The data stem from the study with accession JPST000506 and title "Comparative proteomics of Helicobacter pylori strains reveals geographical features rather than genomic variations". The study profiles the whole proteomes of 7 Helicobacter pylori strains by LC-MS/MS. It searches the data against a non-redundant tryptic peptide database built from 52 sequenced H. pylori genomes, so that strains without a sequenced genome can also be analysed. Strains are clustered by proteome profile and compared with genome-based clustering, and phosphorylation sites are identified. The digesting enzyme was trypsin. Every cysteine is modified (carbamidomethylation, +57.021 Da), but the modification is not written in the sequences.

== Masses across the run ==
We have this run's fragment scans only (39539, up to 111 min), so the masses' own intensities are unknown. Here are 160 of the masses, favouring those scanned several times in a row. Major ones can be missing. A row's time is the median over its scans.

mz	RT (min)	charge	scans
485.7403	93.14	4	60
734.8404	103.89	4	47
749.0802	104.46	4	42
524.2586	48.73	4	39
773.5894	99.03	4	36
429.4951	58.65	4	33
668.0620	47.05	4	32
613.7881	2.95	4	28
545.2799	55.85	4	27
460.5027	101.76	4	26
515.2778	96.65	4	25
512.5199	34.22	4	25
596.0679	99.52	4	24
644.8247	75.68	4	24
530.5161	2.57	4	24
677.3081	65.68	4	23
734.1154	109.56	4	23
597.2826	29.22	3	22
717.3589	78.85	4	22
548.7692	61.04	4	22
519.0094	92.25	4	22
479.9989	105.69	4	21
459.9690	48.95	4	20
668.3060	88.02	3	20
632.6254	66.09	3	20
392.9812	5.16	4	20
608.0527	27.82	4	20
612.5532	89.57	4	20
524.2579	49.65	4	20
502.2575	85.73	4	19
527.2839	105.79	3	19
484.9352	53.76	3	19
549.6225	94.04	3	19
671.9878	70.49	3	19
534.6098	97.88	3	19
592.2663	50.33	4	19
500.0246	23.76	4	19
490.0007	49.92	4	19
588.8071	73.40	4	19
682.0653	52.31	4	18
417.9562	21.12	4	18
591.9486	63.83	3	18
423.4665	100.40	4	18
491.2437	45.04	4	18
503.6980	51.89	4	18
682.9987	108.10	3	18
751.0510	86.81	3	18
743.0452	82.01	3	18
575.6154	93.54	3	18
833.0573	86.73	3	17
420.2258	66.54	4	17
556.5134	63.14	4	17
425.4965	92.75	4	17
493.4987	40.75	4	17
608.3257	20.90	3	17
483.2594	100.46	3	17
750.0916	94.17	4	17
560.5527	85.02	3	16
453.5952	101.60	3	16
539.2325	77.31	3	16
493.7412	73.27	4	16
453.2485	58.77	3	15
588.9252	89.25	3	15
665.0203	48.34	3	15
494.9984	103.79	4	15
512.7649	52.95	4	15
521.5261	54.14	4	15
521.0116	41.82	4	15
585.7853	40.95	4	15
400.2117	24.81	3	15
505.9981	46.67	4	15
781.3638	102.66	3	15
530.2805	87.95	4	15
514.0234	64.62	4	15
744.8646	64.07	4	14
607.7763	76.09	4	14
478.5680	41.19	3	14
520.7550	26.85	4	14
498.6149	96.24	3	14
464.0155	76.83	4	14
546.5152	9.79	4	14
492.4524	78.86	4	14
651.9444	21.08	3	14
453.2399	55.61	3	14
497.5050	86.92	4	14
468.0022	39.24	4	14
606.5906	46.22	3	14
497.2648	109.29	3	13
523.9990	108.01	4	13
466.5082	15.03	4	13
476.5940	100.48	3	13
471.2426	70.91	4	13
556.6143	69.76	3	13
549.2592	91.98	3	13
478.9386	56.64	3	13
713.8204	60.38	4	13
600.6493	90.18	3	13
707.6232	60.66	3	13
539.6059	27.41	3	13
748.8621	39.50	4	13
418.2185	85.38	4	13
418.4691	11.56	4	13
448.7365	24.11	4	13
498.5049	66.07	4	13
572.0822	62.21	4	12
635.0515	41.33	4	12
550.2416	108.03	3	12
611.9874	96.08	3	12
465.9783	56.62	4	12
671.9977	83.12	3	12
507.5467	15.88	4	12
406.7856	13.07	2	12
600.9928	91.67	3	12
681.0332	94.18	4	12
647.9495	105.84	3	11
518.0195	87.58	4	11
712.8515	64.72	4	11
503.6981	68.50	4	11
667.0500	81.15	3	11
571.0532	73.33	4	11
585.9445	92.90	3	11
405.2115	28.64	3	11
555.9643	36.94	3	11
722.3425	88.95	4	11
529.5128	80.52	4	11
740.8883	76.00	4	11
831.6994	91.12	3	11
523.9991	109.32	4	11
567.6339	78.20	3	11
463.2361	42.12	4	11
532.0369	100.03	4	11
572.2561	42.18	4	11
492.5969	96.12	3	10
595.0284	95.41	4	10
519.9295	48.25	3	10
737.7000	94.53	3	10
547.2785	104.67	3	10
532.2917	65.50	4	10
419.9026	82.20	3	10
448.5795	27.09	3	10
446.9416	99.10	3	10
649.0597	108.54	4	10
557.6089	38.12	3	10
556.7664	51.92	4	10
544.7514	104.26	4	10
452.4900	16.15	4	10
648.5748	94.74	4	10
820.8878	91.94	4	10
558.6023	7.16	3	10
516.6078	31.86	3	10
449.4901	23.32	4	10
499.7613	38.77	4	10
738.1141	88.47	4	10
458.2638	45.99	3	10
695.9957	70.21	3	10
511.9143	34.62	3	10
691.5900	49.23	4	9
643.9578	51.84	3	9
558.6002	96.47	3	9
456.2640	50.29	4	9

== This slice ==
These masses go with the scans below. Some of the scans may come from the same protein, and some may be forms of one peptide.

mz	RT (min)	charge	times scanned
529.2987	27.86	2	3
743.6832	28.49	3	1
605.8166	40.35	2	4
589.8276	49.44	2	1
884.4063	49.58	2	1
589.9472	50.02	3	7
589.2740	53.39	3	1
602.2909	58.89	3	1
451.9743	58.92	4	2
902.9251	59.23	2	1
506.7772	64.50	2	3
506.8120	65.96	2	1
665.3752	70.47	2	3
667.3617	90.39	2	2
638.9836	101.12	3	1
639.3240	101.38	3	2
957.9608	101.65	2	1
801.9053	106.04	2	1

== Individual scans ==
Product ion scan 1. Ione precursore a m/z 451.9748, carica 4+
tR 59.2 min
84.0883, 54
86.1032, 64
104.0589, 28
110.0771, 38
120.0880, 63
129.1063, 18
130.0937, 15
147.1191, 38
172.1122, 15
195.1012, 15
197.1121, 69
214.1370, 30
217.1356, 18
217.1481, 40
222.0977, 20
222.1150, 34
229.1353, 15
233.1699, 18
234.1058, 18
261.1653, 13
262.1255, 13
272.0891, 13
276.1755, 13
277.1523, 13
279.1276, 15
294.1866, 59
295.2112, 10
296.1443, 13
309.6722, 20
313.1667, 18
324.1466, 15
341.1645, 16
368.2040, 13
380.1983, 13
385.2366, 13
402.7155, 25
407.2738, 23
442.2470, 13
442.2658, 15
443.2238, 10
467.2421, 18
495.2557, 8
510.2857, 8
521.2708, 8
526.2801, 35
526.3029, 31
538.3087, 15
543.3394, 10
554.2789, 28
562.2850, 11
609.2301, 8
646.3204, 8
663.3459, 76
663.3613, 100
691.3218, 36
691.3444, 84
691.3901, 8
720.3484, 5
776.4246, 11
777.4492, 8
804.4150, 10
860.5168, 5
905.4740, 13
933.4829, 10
Sequence: GRPGWHIECSSMIFK (almost certain, 99%)
Ions assigned: 691.3444 [b6]; 663.3459 [a6]; 294.1866 [y2]; 214.1370 [b2]; 554.2789 [b5]; 402.7155 [b7^2]; 407.2738 [y3]; 129.1063 [y1-H2O]; 467.2421 [b8^2]; 313.1667 [y5^2]; 341.1645 [int PGW]; 538.3087 [y4]; 368.2040 [b4]; 380.1983 [int HIE]; 276.1755 [y2-H2O]; 277.1523 [y2-NH3]; 905.4740 [a8]; 776.4246 [a7]; 933.4829 [b8]; 804.4150 [b7]; 521.2708 [y4-NH3]; 720.3484 [int PGWHIE]

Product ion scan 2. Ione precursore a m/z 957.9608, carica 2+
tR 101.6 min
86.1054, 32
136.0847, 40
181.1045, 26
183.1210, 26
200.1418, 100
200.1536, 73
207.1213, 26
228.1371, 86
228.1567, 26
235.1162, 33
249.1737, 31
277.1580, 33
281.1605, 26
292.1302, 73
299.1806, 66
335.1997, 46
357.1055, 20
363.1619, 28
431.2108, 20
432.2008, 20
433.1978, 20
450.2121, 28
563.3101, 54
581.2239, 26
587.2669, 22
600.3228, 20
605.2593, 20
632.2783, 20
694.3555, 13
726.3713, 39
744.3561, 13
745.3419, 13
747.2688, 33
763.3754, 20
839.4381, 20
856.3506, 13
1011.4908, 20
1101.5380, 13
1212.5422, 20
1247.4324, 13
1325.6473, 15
Sequence: NIAYQISNGDIYLDTSK (almost certain, 99%)
Ions assigned: 200.1418 [a2]; 228.1371 [b2]; 292.1302 [int YQ]; 299.1806 [b3]; 563.3101 [y5]; 335.1997 [y3]; 726.3713 [y6]; 277.1580 [int IY]; 363.1619 [int AYQ]; 450.2121 [y4]; 281.1605 [b3-H2O]; 432.2008 [y4-H2O]; 433.1978 [y4-NH3]; 839.4381 [y7]; 1011.4908 [y9]; 1212.5422 [y11]; 1325.6473 [y12]

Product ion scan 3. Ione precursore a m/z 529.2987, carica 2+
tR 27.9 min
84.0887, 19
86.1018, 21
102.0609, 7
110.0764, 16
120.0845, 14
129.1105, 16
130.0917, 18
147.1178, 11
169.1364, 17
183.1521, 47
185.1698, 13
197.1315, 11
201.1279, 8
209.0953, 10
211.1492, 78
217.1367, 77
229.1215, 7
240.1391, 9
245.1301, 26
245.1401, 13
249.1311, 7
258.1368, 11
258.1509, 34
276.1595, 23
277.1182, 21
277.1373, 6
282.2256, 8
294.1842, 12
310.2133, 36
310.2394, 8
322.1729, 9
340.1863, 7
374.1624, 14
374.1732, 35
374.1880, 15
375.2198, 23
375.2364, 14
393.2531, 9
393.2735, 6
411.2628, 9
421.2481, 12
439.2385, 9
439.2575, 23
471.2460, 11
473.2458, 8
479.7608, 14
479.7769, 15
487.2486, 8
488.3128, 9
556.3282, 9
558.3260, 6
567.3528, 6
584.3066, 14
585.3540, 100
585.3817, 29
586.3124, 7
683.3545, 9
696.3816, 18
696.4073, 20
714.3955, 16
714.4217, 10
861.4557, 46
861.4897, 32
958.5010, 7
Sequence: VPFEPLVEK (almost certain, 99%)
Ions assigned: 585.3540 [y5]; 861.4557 [y7]; 310.2133 [int PLV]; 258.1509 [y2-H2O]; 439.2575 [int EPLV]; 375.2198 [y3]; 276.1595 [y2]; 696.3816 [y6-H2O]; 169.1364 [a2]; 714.3955 [y6]; 374.1624 [int PFE]; 479.7608 [y8^2]; 584.3066 [int PFEPL]; 147.1178 [y1]; 471.2460 [y8-NH3^2]; 197.1315 [b2]; 488.3128 [y4]; 322.1729 [int EPL-H2O]; 683.3545 [b6]; 473.2458 [b4]; 487.2486 [int FEPL]; 340.1863 [int EPL]; 958.5010 [y8]; 567.3528 [y5-H2O]

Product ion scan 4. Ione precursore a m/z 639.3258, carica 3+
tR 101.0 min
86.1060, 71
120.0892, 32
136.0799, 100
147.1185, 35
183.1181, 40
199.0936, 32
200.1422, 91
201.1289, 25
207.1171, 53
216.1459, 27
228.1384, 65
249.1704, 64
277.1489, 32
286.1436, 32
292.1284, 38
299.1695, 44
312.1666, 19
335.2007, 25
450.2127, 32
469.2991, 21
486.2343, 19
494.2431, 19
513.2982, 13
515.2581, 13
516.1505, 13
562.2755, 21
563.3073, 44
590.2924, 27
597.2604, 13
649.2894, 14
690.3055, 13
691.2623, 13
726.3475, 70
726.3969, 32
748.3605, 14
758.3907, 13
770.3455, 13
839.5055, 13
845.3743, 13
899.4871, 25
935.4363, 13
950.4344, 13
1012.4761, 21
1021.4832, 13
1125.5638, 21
Sequence: NIAYEISNGDIYLDTSK (highly likely, 90%)
Ions assigned: 136.0799 [immonium Y]; 200.1422 [a2]; 726.3475 [y6]; 228.1384 [b2]; 299.1695 [b3]; 563.3073 [y5]; 147.1185 [y1]; 286.1436 [int GDI]; 450.2127 [y4]; 335.2007 [y3]; 1125.5638 [y10]

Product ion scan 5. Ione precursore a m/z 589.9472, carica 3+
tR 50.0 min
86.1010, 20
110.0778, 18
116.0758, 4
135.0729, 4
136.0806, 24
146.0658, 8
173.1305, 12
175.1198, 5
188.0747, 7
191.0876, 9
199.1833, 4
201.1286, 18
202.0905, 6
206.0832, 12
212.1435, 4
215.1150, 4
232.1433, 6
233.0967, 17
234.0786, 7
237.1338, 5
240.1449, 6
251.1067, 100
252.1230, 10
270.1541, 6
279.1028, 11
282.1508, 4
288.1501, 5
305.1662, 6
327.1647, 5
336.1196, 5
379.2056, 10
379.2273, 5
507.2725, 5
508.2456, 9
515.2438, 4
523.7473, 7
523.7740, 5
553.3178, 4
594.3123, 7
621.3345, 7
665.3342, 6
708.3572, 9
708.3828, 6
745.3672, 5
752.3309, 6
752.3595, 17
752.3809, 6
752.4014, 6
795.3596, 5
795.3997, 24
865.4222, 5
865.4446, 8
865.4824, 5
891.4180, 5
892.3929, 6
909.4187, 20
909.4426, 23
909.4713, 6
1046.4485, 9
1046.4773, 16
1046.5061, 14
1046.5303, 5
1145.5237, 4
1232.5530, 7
Sequence: DYGSLSVHNSSIEFGR (almost certain, 99%)
Ions assigned: 251.1067 [a2]; 795.3997 [y7]; 909.4426 [y8]; 1046.5061 [y9]; 279.1028 [b2]; 379.2056 [y3]; 508.2456 [y4]; 708.3572 [y6]; 523.7473 [y9^2]; 1232.5530 [y11]; 621.3345 [y5]; 892.3929 [y8-NH3]; 232.1433 [y2]; 336.1196 [b3]; 175.1198 [y1]; 237.1338 [int VH]; 288.1501 [int SLS]; 745.3672 [y14^2]; 891.4180 [y8-H2O]; 515.2438 [y9-NH3^2]; 215.1150 [y2-NH3]
Another precursor seems to contribute: SLIISASGGAFR (2+), giving 507.2725 [y5]; 665.3342 [y7]; 752.3595 [y8]; 865.4446 [y9]

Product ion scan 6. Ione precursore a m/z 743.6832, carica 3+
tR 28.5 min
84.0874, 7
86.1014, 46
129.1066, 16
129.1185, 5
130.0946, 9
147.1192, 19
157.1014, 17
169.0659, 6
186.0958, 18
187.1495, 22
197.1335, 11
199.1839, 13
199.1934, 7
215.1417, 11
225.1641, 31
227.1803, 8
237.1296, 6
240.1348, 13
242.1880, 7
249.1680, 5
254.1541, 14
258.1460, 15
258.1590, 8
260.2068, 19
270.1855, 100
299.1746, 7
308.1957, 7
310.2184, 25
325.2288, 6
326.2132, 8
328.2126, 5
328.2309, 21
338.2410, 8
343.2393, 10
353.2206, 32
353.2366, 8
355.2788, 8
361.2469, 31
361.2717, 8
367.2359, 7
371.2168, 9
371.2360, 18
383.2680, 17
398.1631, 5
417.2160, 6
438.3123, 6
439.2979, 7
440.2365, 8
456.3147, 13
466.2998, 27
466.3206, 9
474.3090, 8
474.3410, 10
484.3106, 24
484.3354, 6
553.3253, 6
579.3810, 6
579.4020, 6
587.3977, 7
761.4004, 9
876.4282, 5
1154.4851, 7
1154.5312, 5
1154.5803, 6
Sequence: ANIYVCGPTVYDDAHLGHAR (highly likely, 90%)
Ions assigned: 761.4004 [y7]; 440.2365 [y4]; 299.1746 [b3]; 169.0659 [b2-NH3]; 553.3253 [y5]; 876.4282 [y8]; 1154.5312 [y10]

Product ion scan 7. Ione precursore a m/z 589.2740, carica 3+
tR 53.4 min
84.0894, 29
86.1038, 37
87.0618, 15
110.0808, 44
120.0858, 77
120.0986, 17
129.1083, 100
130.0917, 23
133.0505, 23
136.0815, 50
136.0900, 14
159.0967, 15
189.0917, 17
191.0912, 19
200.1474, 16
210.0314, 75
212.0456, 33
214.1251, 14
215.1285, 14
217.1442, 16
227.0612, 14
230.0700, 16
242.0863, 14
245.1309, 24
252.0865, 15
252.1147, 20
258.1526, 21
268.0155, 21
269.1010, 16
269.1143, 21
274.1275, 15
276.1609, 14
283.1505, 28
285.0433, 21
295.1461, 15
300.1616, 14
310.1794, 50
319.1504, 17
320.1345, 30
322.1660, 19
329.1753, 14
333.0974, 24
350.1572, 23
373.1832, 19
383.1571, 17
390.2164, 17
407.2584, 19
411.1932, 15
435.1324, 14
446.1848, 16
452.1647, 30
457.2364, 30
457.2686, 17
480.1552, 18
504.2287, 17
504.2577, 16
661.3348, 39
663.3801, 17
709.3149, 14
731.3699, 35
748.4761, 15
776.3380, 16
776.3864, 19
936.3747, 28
Sequence: YWMHNGFVNINNEK (highly likely, 90%)
Ions assigned: 731.3699 [y6]; 936.3747 [b7]; 350.1572 [b2]; 258.1526 [y2-H2O]; 373.1832 [y3-NH3]; 322.1660 [a2]; 504.2287 [y4]; 300.1616 [y5-H2O^2]; 276.1609 [y2]

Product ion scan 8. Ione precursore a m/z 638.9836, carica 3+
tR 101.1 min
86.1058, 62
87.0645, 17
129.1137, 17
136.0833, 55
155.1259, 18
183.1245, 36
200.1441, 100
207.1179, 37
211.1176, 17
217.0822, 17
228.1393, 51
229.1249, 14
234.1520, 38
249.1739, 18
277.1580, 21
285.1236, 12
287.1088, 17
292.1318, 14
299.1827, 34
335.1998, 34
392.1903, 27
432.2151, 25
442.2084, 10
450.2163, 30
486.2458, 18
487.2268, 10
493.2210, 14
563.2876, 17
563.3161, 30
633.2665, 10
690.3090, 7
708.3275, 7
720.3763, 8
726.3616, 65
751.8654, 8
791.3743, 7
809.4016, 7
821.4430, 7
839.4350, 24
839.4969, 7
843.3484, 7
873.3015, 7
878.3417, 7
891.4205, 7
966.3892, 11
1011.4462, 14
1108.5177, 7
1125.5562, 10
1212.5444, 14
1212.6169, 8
The same neutral mass as scan 2, in a different charge state. Recurring here: scan 2's b2, b3, y3, y4, y5, y6, y7 and y11.
Sequence: NIAYQISNGDIYLDTSK (almost certain, 99%)
Ions assigned: 200.1441 [a2]; 726.3616 [y6]; 228.1393 [b2]; 234.1520 [y2]; 335.1998 [y3]; 299.1827 [b3]; 450.2163 [y4]; 563.3161 [y5]; 392.1903 [int DIY]; 432.2151 [y4-H2O]; 839.4350 [y7]; 277.1580 [int IY]; 217.0822 [int DT]; 211.1176 [b2-NH3]; 287.1088 [int NGD]; 563.2876 [y10^2]; 229.1249 [int DI]; 1212.5444 [y11]; 292.1318 [int YQ]; 1125.5562 [y10]; 821.4430 [y7-H2O]; 1108.5177 [y10-NH3]

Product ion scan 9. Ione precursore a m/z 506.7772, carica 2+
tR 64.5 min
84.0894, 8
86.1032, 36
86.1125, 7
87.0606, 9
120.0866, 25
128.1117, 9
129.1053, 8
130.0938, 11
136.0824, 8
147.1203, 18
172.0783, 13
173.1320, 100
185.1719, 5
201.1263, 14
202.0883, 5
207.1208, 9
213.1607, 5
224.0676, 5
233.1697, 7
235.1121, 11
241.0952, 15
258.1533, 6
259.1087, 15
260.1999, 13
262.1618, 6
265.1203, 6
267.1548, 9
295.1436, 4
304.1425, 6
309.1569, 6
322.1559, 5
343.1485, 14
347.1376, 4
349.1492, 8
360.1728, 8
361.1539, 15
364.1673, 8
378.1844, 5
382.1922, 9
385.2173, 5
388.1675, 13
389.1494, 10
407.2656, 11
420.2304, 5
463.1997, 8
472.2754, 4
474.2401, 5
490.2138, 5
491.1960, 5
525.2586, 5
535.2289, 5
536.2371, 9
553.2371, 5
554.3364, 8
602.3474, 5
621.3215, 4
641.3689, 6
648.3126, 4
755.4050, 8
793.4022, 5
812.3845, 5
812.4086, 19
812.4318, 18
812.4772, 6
Sequence: SLGNSFFIK (almost certain, 99%)
Ions assigned: 173.1320 [a2]; 812.4318 [y7]; 259.1087 [int GNS]; 241.0952 [int GNS-H2O]; 201.1263 [b2]; 260.1999 [y2]; 407.2656 [y3]; 129.1053 [y1-H2O]; 349.1492 [int NSF]; 755.4050 [y6]; 554.3364 [y4]; 641.3689 [y5]; 258.1533 [b3]

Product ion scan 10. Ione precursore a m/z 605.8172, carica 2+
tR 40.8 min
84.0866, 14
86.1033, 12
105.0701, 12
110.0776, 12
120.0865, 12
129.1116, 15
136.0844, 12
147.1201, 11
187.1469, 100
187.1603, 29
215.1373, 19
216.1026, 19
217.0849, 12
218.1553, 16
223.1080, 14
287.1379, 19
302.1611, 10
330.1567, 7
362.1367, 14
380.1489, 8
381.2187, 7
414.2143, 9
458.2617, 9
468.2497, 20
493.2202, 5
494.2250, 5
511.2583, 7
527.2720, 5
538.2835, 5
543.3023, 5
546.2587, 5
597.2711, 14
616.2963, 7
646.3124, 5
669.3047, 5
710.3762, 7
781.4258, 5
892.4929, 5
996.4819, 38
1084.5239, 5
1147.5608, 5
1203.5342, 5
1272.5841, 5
Sequence: TISQALESYAK (almost certain, 99%)
Ions assigned: 187.1469 [a2]; 996.4819 [y9]; 468.2497 [y4]; 216.1026 [int SQ]; 215.1373 [b2]; 287.1379 [int SQA]; 218.1553 [y2]; 597.2711 [y5]; 362.1367 [int ESY-H2O]; 217.0849 [int ES]; 302.1611 [b3]; 380.1489 [int ESY]; 381.2187 [y3]; 710.3762 [y6]; 781.4258 [y7]

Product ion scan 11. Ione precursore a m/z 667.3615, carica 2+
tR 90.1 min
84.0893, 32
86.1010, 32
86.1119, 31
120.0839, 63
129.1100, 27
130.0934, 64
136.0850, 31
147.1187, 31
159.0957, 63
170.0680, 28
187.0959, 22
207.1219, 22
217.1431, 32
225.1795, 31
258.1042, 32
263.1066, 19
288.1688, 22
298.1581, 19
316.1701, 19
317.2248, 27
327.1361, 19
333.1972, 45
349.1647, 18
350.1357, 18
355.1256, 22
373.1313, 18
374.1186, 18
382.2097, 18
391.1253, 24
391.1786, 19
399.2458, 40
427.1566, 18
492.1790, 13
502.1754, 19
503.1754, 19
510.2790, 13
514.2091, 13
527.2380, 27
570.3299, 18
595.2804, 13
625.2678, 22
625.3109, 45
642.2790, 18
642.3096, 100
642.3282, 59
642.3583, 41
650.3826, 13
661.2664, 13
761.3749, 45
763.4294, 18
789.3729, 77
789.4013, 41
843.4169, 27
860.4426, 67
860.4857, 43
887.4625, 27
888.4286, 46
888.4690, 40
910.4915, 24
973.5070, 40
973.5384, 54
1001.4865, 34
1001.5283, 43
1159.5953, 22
Sequence: RLEQDFVLWK (almost certain, 99%)
Ions assigned: 120.0839 [immonium F]; 159.0957 [immonium W]; 642.3282 [b5]; 333.1972 [y2]; 625.3109 [b5-NH3]; 860.4857 [a7]; 789.4013 [b6]; 399.2458 [b3]; 888.4690 [b7]; 316.1701 [y2-NH3]; 382.2097 [b3-NH3]; 510.2790 [b4-NH3]

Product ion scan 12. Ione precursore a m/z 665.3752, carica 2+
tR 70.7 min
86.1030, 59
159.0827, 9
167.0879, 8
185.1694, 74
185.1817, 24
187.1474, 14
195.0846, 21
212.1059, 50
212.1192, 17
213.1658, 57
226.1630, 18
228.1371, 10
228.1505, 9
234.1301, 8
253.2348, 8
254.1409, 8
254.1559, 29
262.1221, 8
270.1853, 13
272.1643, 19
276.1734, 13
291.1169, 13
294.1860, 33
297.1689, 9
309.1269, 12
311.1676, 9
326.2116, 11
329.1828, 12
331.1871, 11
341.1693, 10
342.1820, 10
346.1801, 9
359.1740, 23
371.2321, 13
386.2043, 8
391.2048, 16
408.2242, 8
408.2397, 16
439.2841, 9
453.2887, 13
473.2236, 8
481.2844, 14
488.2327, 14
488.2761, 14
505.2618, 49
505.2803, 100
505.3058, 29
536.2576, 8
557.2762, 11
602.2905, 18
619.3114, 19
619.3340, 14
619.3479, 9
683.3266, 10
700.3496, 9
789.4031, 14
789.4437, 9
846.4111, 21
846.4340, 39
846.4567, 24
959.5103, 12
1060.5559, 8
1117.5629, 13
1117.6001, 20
Sequence: VLGTLGGINPNFK (almost certain, 99%)
Ions assigned: 505.2803 [y4]; 185.1694 [a2]; 213.1658 [b2]; 294.1860 [y2]; 254.1559 [int LGT-H2O]; 846.4567 [y8]; 359.1740 [int PNF]; 1117.6001 [y11]; 619.3114 [y5]; 272.1643 [int LGT]; 602.2905 [y5-NH3]; 391.2048 [y3-NH3]; 488.2327 [y4-NH3]; 371.2321 [b4]; 270.1853 [b3]; 276.1734 [y2-H2O]; 329.1828 [int GTLG]; 959.5103 [y9]; 228.1371 [int LGG]; 342.1820 [int GGIN]; 789.4437 [y7]; 408.2242 [y3]; 1060.5559 [y10]; 473.2236 [int NPNF]

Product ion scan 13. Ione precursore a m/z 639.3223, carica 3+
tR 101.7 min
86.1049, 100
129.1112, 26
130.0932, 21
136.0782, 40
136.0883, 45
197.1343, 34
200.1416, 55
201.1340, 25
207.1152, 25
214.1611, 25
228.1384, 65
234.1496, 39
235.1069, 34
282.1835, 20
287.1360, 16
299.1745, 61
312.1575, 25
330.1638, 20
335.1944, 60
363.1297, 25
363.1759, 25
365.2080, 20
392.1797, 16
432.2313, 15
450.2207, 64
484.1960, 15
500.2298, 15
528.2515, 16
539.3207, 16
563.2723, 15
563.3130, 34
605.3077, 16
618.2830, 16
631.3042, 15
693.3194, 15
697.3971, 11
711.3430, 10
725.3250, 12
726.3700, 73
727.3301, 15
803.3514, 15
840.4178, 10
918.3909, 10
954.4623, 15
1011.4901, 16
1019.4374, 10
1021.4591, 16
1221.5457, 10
Same precursor as scan 4. Recurring here: scan 4's b2, b3, y3, y4 and y5.
Sequence: NIAYEISNGDIYLDTSK (more likely than not, 80%); else NIAYQISNGDIYLDTSK as its M+1 isotope (less likely, 20%)
Another sequence also explains some of the peaks.
Ions assigned (top candidate): 726.3700 [y6]; 228.1384 [b2]; 450.2207 [y4]; 299.1745 [b3]; 335.1944 [y3]; 200.1416 [a2]; 136.0782 [immonium Y]; 234.1496 [y2]; 235.1069 [int AY]; 563.3130 [y5]; 207.1152 [int AY-CO]; 312.1575 [int EIS-H2O]; 330.1638 [int EIS]; 392.1797 [int DIY]; 1011.4901 [y9]; 563.2723 [y10^2]; 954.4623 [y8]

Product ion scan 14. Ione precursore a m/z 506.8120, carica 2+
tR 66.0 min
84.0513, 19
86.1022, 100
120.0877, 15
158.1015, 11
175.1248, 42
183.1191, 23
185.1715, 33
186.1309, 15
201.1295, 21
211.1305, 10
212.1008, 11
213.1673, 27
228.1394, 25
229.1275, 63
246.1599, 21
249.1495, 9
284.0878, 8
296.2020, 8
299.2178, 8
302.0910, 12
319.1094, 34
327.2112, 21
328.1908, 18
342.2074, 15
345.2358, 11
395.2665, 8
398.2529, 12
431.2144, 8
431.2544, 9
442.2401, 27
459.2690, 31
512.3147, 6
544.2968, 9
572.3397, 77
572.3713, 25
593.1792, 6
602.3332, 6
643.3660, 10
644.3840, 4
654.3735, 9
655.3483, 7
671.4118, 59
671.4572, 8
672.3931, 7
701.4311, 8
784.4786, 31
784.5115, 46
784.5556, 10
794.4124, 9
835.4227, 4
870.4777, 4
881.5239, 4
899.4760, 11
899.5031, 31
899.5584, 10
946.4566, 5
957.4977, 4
Sequence: IDLVLNVAR (almost certain, 99%)
Ions assigned: 572.3397 [y5]; 229.1275 [y2-NH3]; 671.4118 [y6]; 784.5115 [y7]; 175.1248 [y1]; 185.1715 [int LV-CO]; 459.2690 [y4]; 213.1673 [int LV]; 442.2401 [y4-NH3]; 228.1394 [int LN]; 201.1295 [a2]; 327.2112 [int VLN]; 246.1599 [y2]; 328.1908 [y3-NH3]; 342.2074 [b3]; 345.2358 [y3]; 899.5584 [y8]; 654.3735 [y6-NH3]; 881.5239 [y8-H2O]

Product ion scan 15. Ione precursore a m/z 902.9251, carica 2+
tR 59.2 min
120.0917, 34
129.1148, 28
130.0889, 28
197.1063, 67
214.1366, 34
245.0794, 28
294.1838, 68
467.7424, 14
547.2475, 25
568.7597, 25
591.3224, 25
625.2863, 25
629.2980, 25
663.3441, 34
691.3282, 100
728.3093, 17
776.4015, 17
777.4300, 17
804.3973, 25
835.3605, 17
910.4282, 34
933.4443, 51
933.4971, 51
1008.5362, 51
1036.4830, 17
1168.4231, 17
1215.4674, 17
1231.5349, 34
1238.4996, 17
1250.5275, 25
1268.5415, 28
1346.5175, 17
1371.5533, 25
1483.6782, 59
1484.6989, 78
Same neutral mass as scan 1, in a different charge state and at about the same time. Shared peaks include scan 1's b2, b6, b7 and y2.
Sequence: GRPGWHIECSSMIFK (highly likely, 90%)
Ions assigned: 691.3282 [b6]; 294.1838 [y2]; 197.1063 [b2-NH3]; 933.4443 [b8]; 214.1366 [b2]; 663.3441 [a6]; 129.1148 [immonium R]; 130.0889 [y1-NH3]; 547.2475 [b9^2]; 625.2863 [b11-H2O^2]; 804.3973 [b7]; 1250.5275 [b11-NH3]

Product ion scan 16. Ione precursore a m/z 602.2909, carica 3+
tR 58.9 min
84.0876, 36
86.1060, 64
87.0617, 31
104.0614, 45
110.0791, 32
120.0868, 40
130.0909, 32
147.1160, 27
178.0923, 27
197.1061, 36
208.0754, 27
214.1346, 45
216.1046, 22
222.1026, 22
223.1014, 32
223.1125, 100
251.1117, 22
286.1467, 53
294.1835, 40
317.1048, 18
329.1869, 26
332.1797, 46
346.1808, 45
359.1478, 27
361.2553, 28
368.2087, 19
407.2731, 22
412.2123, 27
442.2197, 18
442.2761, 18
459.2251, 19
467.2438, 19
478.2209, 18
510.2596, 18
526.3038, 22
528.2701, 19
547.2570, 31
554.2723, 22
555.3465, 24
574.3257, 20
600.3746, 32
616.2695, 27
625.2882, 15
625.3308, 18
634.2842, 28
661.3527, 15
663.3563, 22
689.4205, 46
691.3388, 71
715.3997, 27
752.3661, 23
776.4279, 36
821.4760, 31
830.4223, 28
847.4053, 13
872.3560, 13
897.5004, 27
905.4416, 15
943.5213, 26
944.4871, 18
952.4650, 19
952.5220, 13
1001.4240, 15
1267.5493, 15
Same neutral mass as scan 15, at another charge and at about the same time. The peaks in common include that scan's b2, b6, b9^2 and y2.
Sequence: GRPGWHIECSSMIFK (almost certain, 99%)
Ions assigned: 691.3388 [b6]; 214.1346 [b2]; 346.1808 [b6^2]; 294.1835 [y2]; 197.1061 [b2-NH3]; 130.0909 [y1-NH3]; 547.2570 [b9^2]; 634.2842 [b11^2]; 147.1160 [y1]; 407.2731 [y3]; 554.2723 [b5]; 663.3563 [a6]; 368.2087 [b4]; 467.2438 [b8^2]; 478.2209 [int PGWH]; 625.3308 [y5]; 625.2882 [b11-H2O^2]; 1001.4240 [y8]; 1267.5493 [b11]

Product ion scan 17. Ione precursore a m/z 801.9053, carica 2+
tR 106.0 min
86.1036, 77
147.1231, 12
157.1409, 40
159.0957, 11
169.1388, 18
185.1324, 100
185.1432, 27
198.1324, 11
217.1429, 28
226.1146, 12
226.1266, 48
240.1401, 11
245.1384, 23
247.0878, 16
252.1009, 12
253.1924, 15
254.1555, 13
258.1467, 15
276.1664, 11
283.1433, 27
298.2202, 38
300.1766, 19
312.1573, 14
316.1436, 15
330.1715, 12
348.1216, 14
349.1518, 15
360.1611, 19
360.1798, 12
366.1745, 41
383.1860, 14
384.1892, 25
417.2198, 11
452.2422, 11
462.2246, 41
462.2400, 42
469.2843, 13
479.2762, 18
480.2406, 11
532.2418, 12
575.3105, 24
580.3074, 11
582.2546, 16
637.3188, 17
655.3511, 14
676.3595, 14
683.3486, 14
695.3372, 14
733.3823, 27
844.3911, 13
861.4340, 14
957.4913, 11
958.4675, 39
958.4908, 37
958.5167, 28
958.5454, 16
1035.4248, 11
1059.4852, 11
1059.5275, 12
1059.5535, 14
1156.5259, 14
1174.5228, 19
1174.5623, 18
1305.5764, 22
Sequence: IALMDTPQGTIWEK (almost certain, 99%)
Ions assigned: 185.1324 [b2]; 462.2400 [y3]; 298.2202 [b3]; 958.4908 [y8]; 733.3823 [y6]; 384.1892 [int TPQG]; 575.3105 [y4]; 1305.5764 [y11]; 360.1611 [int LMD]; 1174.5623 [y10]; 258.1467 [y2-H2O]; 1156.5259 [y10-H2O]; 861.4340 [y7]; 1059.5535 [y9]; 348.1216 [int MDT]; 676.3595 [y5]; 683.3486 [int PQGTIW]; 844.3911 [y7-NH3]; 276.1664 [y2]

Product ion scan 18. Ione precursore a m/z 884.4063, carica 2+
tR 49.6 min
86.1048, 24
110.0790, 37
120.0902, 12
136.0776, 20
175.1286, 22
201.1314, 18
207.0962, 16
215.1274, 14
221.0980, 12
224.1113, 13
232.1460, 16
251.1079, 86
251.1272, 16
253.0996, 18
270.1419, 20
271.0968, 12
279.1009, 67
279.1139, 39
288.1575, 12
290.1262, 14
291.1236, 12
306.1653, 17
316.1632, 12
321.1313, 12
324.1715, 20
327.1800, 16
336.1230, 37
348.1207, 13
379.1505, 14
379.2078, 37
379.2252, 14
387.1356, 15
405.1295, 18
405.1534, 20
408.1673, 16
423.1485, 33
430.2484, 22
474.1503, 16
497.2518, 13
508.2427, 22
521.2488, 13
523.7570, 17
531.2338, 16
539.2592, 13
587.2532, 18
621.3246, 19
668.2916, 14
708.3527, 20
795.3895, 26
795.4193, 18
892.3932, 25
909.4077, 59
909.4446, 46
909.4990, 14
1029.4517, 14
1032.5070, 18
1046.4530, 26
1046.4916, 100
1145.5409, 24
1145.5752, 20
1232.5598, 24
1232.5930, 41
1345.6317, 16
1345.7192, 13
Same neutral mass as scan 5, in a different charge state and at about the same time. Shared peaks include scan 5's y3, y4, y5, y6, y7, y8, y9 and y9^2.
Sequence: DYGSLSVHNSSIEFGR (almost certain, 99%)
Ions assigned: 1046.4916 [y9]; 251.1079 [a2]; 279.1009 [b2]; 909.4446 [y8]; 1232.5930 [y11]; 336.1230 [b3]; 379.2078 [y3]; 423.1485 [b4]; 795.3895 [y7]; 892.3932 [y8-NH3]; 508.2427 [y4]; 270.1419 [int SLS-H2O]; 136.0776 [immonium Y]; 324.1715 [int SVH]; 708.3527 [y6]; 1145.5752 [y10]; 621.3246 [y5]; 405.1295 [b4-H2O]; 523.7570 [y9^2]; 232.1460 [y2]; 1029.4517 [y9-NH3]; 1345.7192 [y12]; 288.1575 [int SLS]

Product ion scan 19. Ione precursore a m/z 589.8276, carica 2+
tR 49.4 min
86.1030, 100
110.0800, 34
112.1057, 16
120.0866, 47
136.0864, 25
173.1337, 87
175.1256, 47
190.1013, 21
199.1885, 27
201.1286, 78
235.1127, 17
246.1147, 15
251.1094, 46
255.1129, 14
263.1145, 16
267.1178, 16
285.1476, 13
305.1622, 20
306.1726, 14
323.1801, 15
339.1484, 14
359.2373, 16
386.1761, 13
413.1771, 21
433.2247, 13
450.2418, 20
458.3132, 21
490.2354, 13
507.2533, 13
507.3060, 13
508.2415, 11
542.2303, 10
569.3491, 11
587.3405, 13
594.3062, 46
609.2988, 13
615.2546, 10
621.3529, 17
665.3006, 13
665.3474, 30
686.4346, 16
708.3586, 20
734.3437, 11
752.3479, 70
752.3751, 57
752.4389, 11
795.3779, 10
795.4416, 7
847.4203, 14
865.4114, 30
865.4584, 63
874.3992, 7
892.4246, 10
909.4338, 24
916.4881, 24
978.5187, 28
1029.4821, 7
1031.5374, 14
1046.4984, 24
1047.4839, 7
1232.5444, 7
Sequence: SLIISASGGAFR (almost certain, 99%)
Ions assigned: 173.1337 [a2]; 201.1286 [b2]; 865.4584 [y9]; 752.3751 [y8]; 175.1256 [y1]; 594.3062 [y6]; 665.3474 [y7]; 978.5187 [y10]; 305.1622 [y2-NH3]; 450.2418 [y4]; 246.1147 [int SAS]; 847.4203 [y9-H2O]; 433.2247 [y9^2]; 490.2354 [y5-NH3]; 507.2533 [y5]; 734.3437 [y8-H2O]

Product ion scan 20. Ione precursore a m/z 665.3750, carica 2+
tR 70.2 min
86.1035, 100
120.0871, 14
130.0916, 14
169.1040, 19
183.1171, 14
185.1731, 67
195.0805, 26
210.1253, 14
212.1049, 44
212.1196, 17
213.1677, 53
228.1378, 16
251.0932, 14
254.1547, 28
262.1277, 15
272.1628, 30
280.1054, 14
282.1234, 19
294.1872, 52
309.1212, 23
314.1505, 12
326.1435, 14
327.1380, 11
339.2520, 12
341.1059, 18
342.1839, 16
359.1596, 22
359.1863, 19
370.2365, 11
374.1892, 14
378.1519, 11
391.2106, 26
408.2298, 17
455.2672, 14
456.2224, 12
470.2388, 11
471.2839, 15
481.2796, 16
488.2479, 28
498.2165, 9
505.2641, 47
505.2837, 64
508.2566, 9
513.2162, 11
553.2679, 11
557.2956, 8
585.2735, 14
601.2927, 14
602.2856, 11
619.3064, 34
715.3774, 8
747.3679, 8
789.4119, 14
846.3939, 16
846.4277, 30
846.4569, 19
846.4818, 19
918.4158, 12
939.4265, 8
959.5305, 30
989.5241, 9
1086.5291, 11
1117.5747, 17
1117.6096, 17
The same precursor as scan 12. Shared peaks include scan 12's b2, y2, y3, y4, y5, y8, y9 and y11.
Sequence: VLGTLGGINPNFK (almost certain, 99%)
Ions assigned: 185.1731 [a2]; 505.2837 [y4]; 213.1677 [b2]; 294.1872 [y2]; 619.3064 [y5]; 272.1628 [int LGT]; 959.5305 [y9]; 488.2479 [y4-NH3]; 254.1547 [int LGT-H2O]; 391.2106 [y3-NH3]; 846.4569 [y8]; 408.2298 [y3]; 1117.6096 [y11]; 342.1839 [int GGIN]; 228.1378 [int LGG]; 789.4119 [y7]; 130.0916 [y1-NH3]; 602.2856 [y5-NH3]; 715.3774 [y6-NH3]

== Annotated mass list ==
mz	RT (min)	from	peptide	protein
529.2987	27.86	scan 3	VPFEPLVEK	cysS
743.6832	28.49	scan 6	ANIYVCGPTVYDDAHLGHAR	cysS
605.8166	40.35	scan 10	TISQALESYAK	dxr
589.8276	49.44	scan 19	SLIISASGGAFR	dxr
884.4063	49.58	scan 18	DYGSLSVHNSSIEFGR	cysS
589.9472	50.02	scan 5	DYGSLSVHNSSIEFGR	cysS
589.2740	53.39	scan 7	YWMHNGFVNINNEK	cysS
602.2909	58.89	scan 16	GRPGWHIECSSMIFK	cysS
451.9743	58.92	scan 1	GRPGWHIECSSMIFK	cysS
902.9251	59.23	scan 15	GRPGWHIECSSMIFK	cysS
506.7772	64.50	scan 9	SLGNSFFIK	cysS
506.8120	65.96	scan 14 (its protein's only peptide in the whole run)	IDLVLNVAR	fliS (rests on one peptide)
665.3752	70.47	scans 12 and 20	VLGTLGGINPNFK	cysS
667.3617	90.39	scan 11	RLEQDFVLWK	cysS
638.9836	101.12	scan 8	NIAYQISNGDIYLDTSK	cysS
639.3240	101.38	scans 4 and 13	NIAYEISNGDIYLDTSK	cysS (or a close relative)
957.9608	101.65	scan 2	NIAYQISNGDIYLDTSK	cysS
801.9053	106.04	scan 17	IALMDTPQGTIWEK	cysS

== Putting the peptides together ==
- Scans 1, 2, 3, 4, 5, 6, 7, 8, 9, 11, 12, 15, 16, 17, 18 and 20: 11 peptides of Cysteine--tRNA ligase (cysS, A0ABD7CCS3). These scans cover residues 12-20, 22-41, 131-147, 150-165, 173-182, 199-213, 256-269, 273-281, 329-341 and 450-463 of its 465 residues. 1 of the peptides could also come from a close relative. Scan 13 may belong here too.
- Scans 10 and 19: 2 peptides of 1-deoxy-D-xylulose 5-phosphate reductoisomerase (dxr, A0AAW8XE85). These scans cover residues 152-163 and 330-340 of its 368 residues.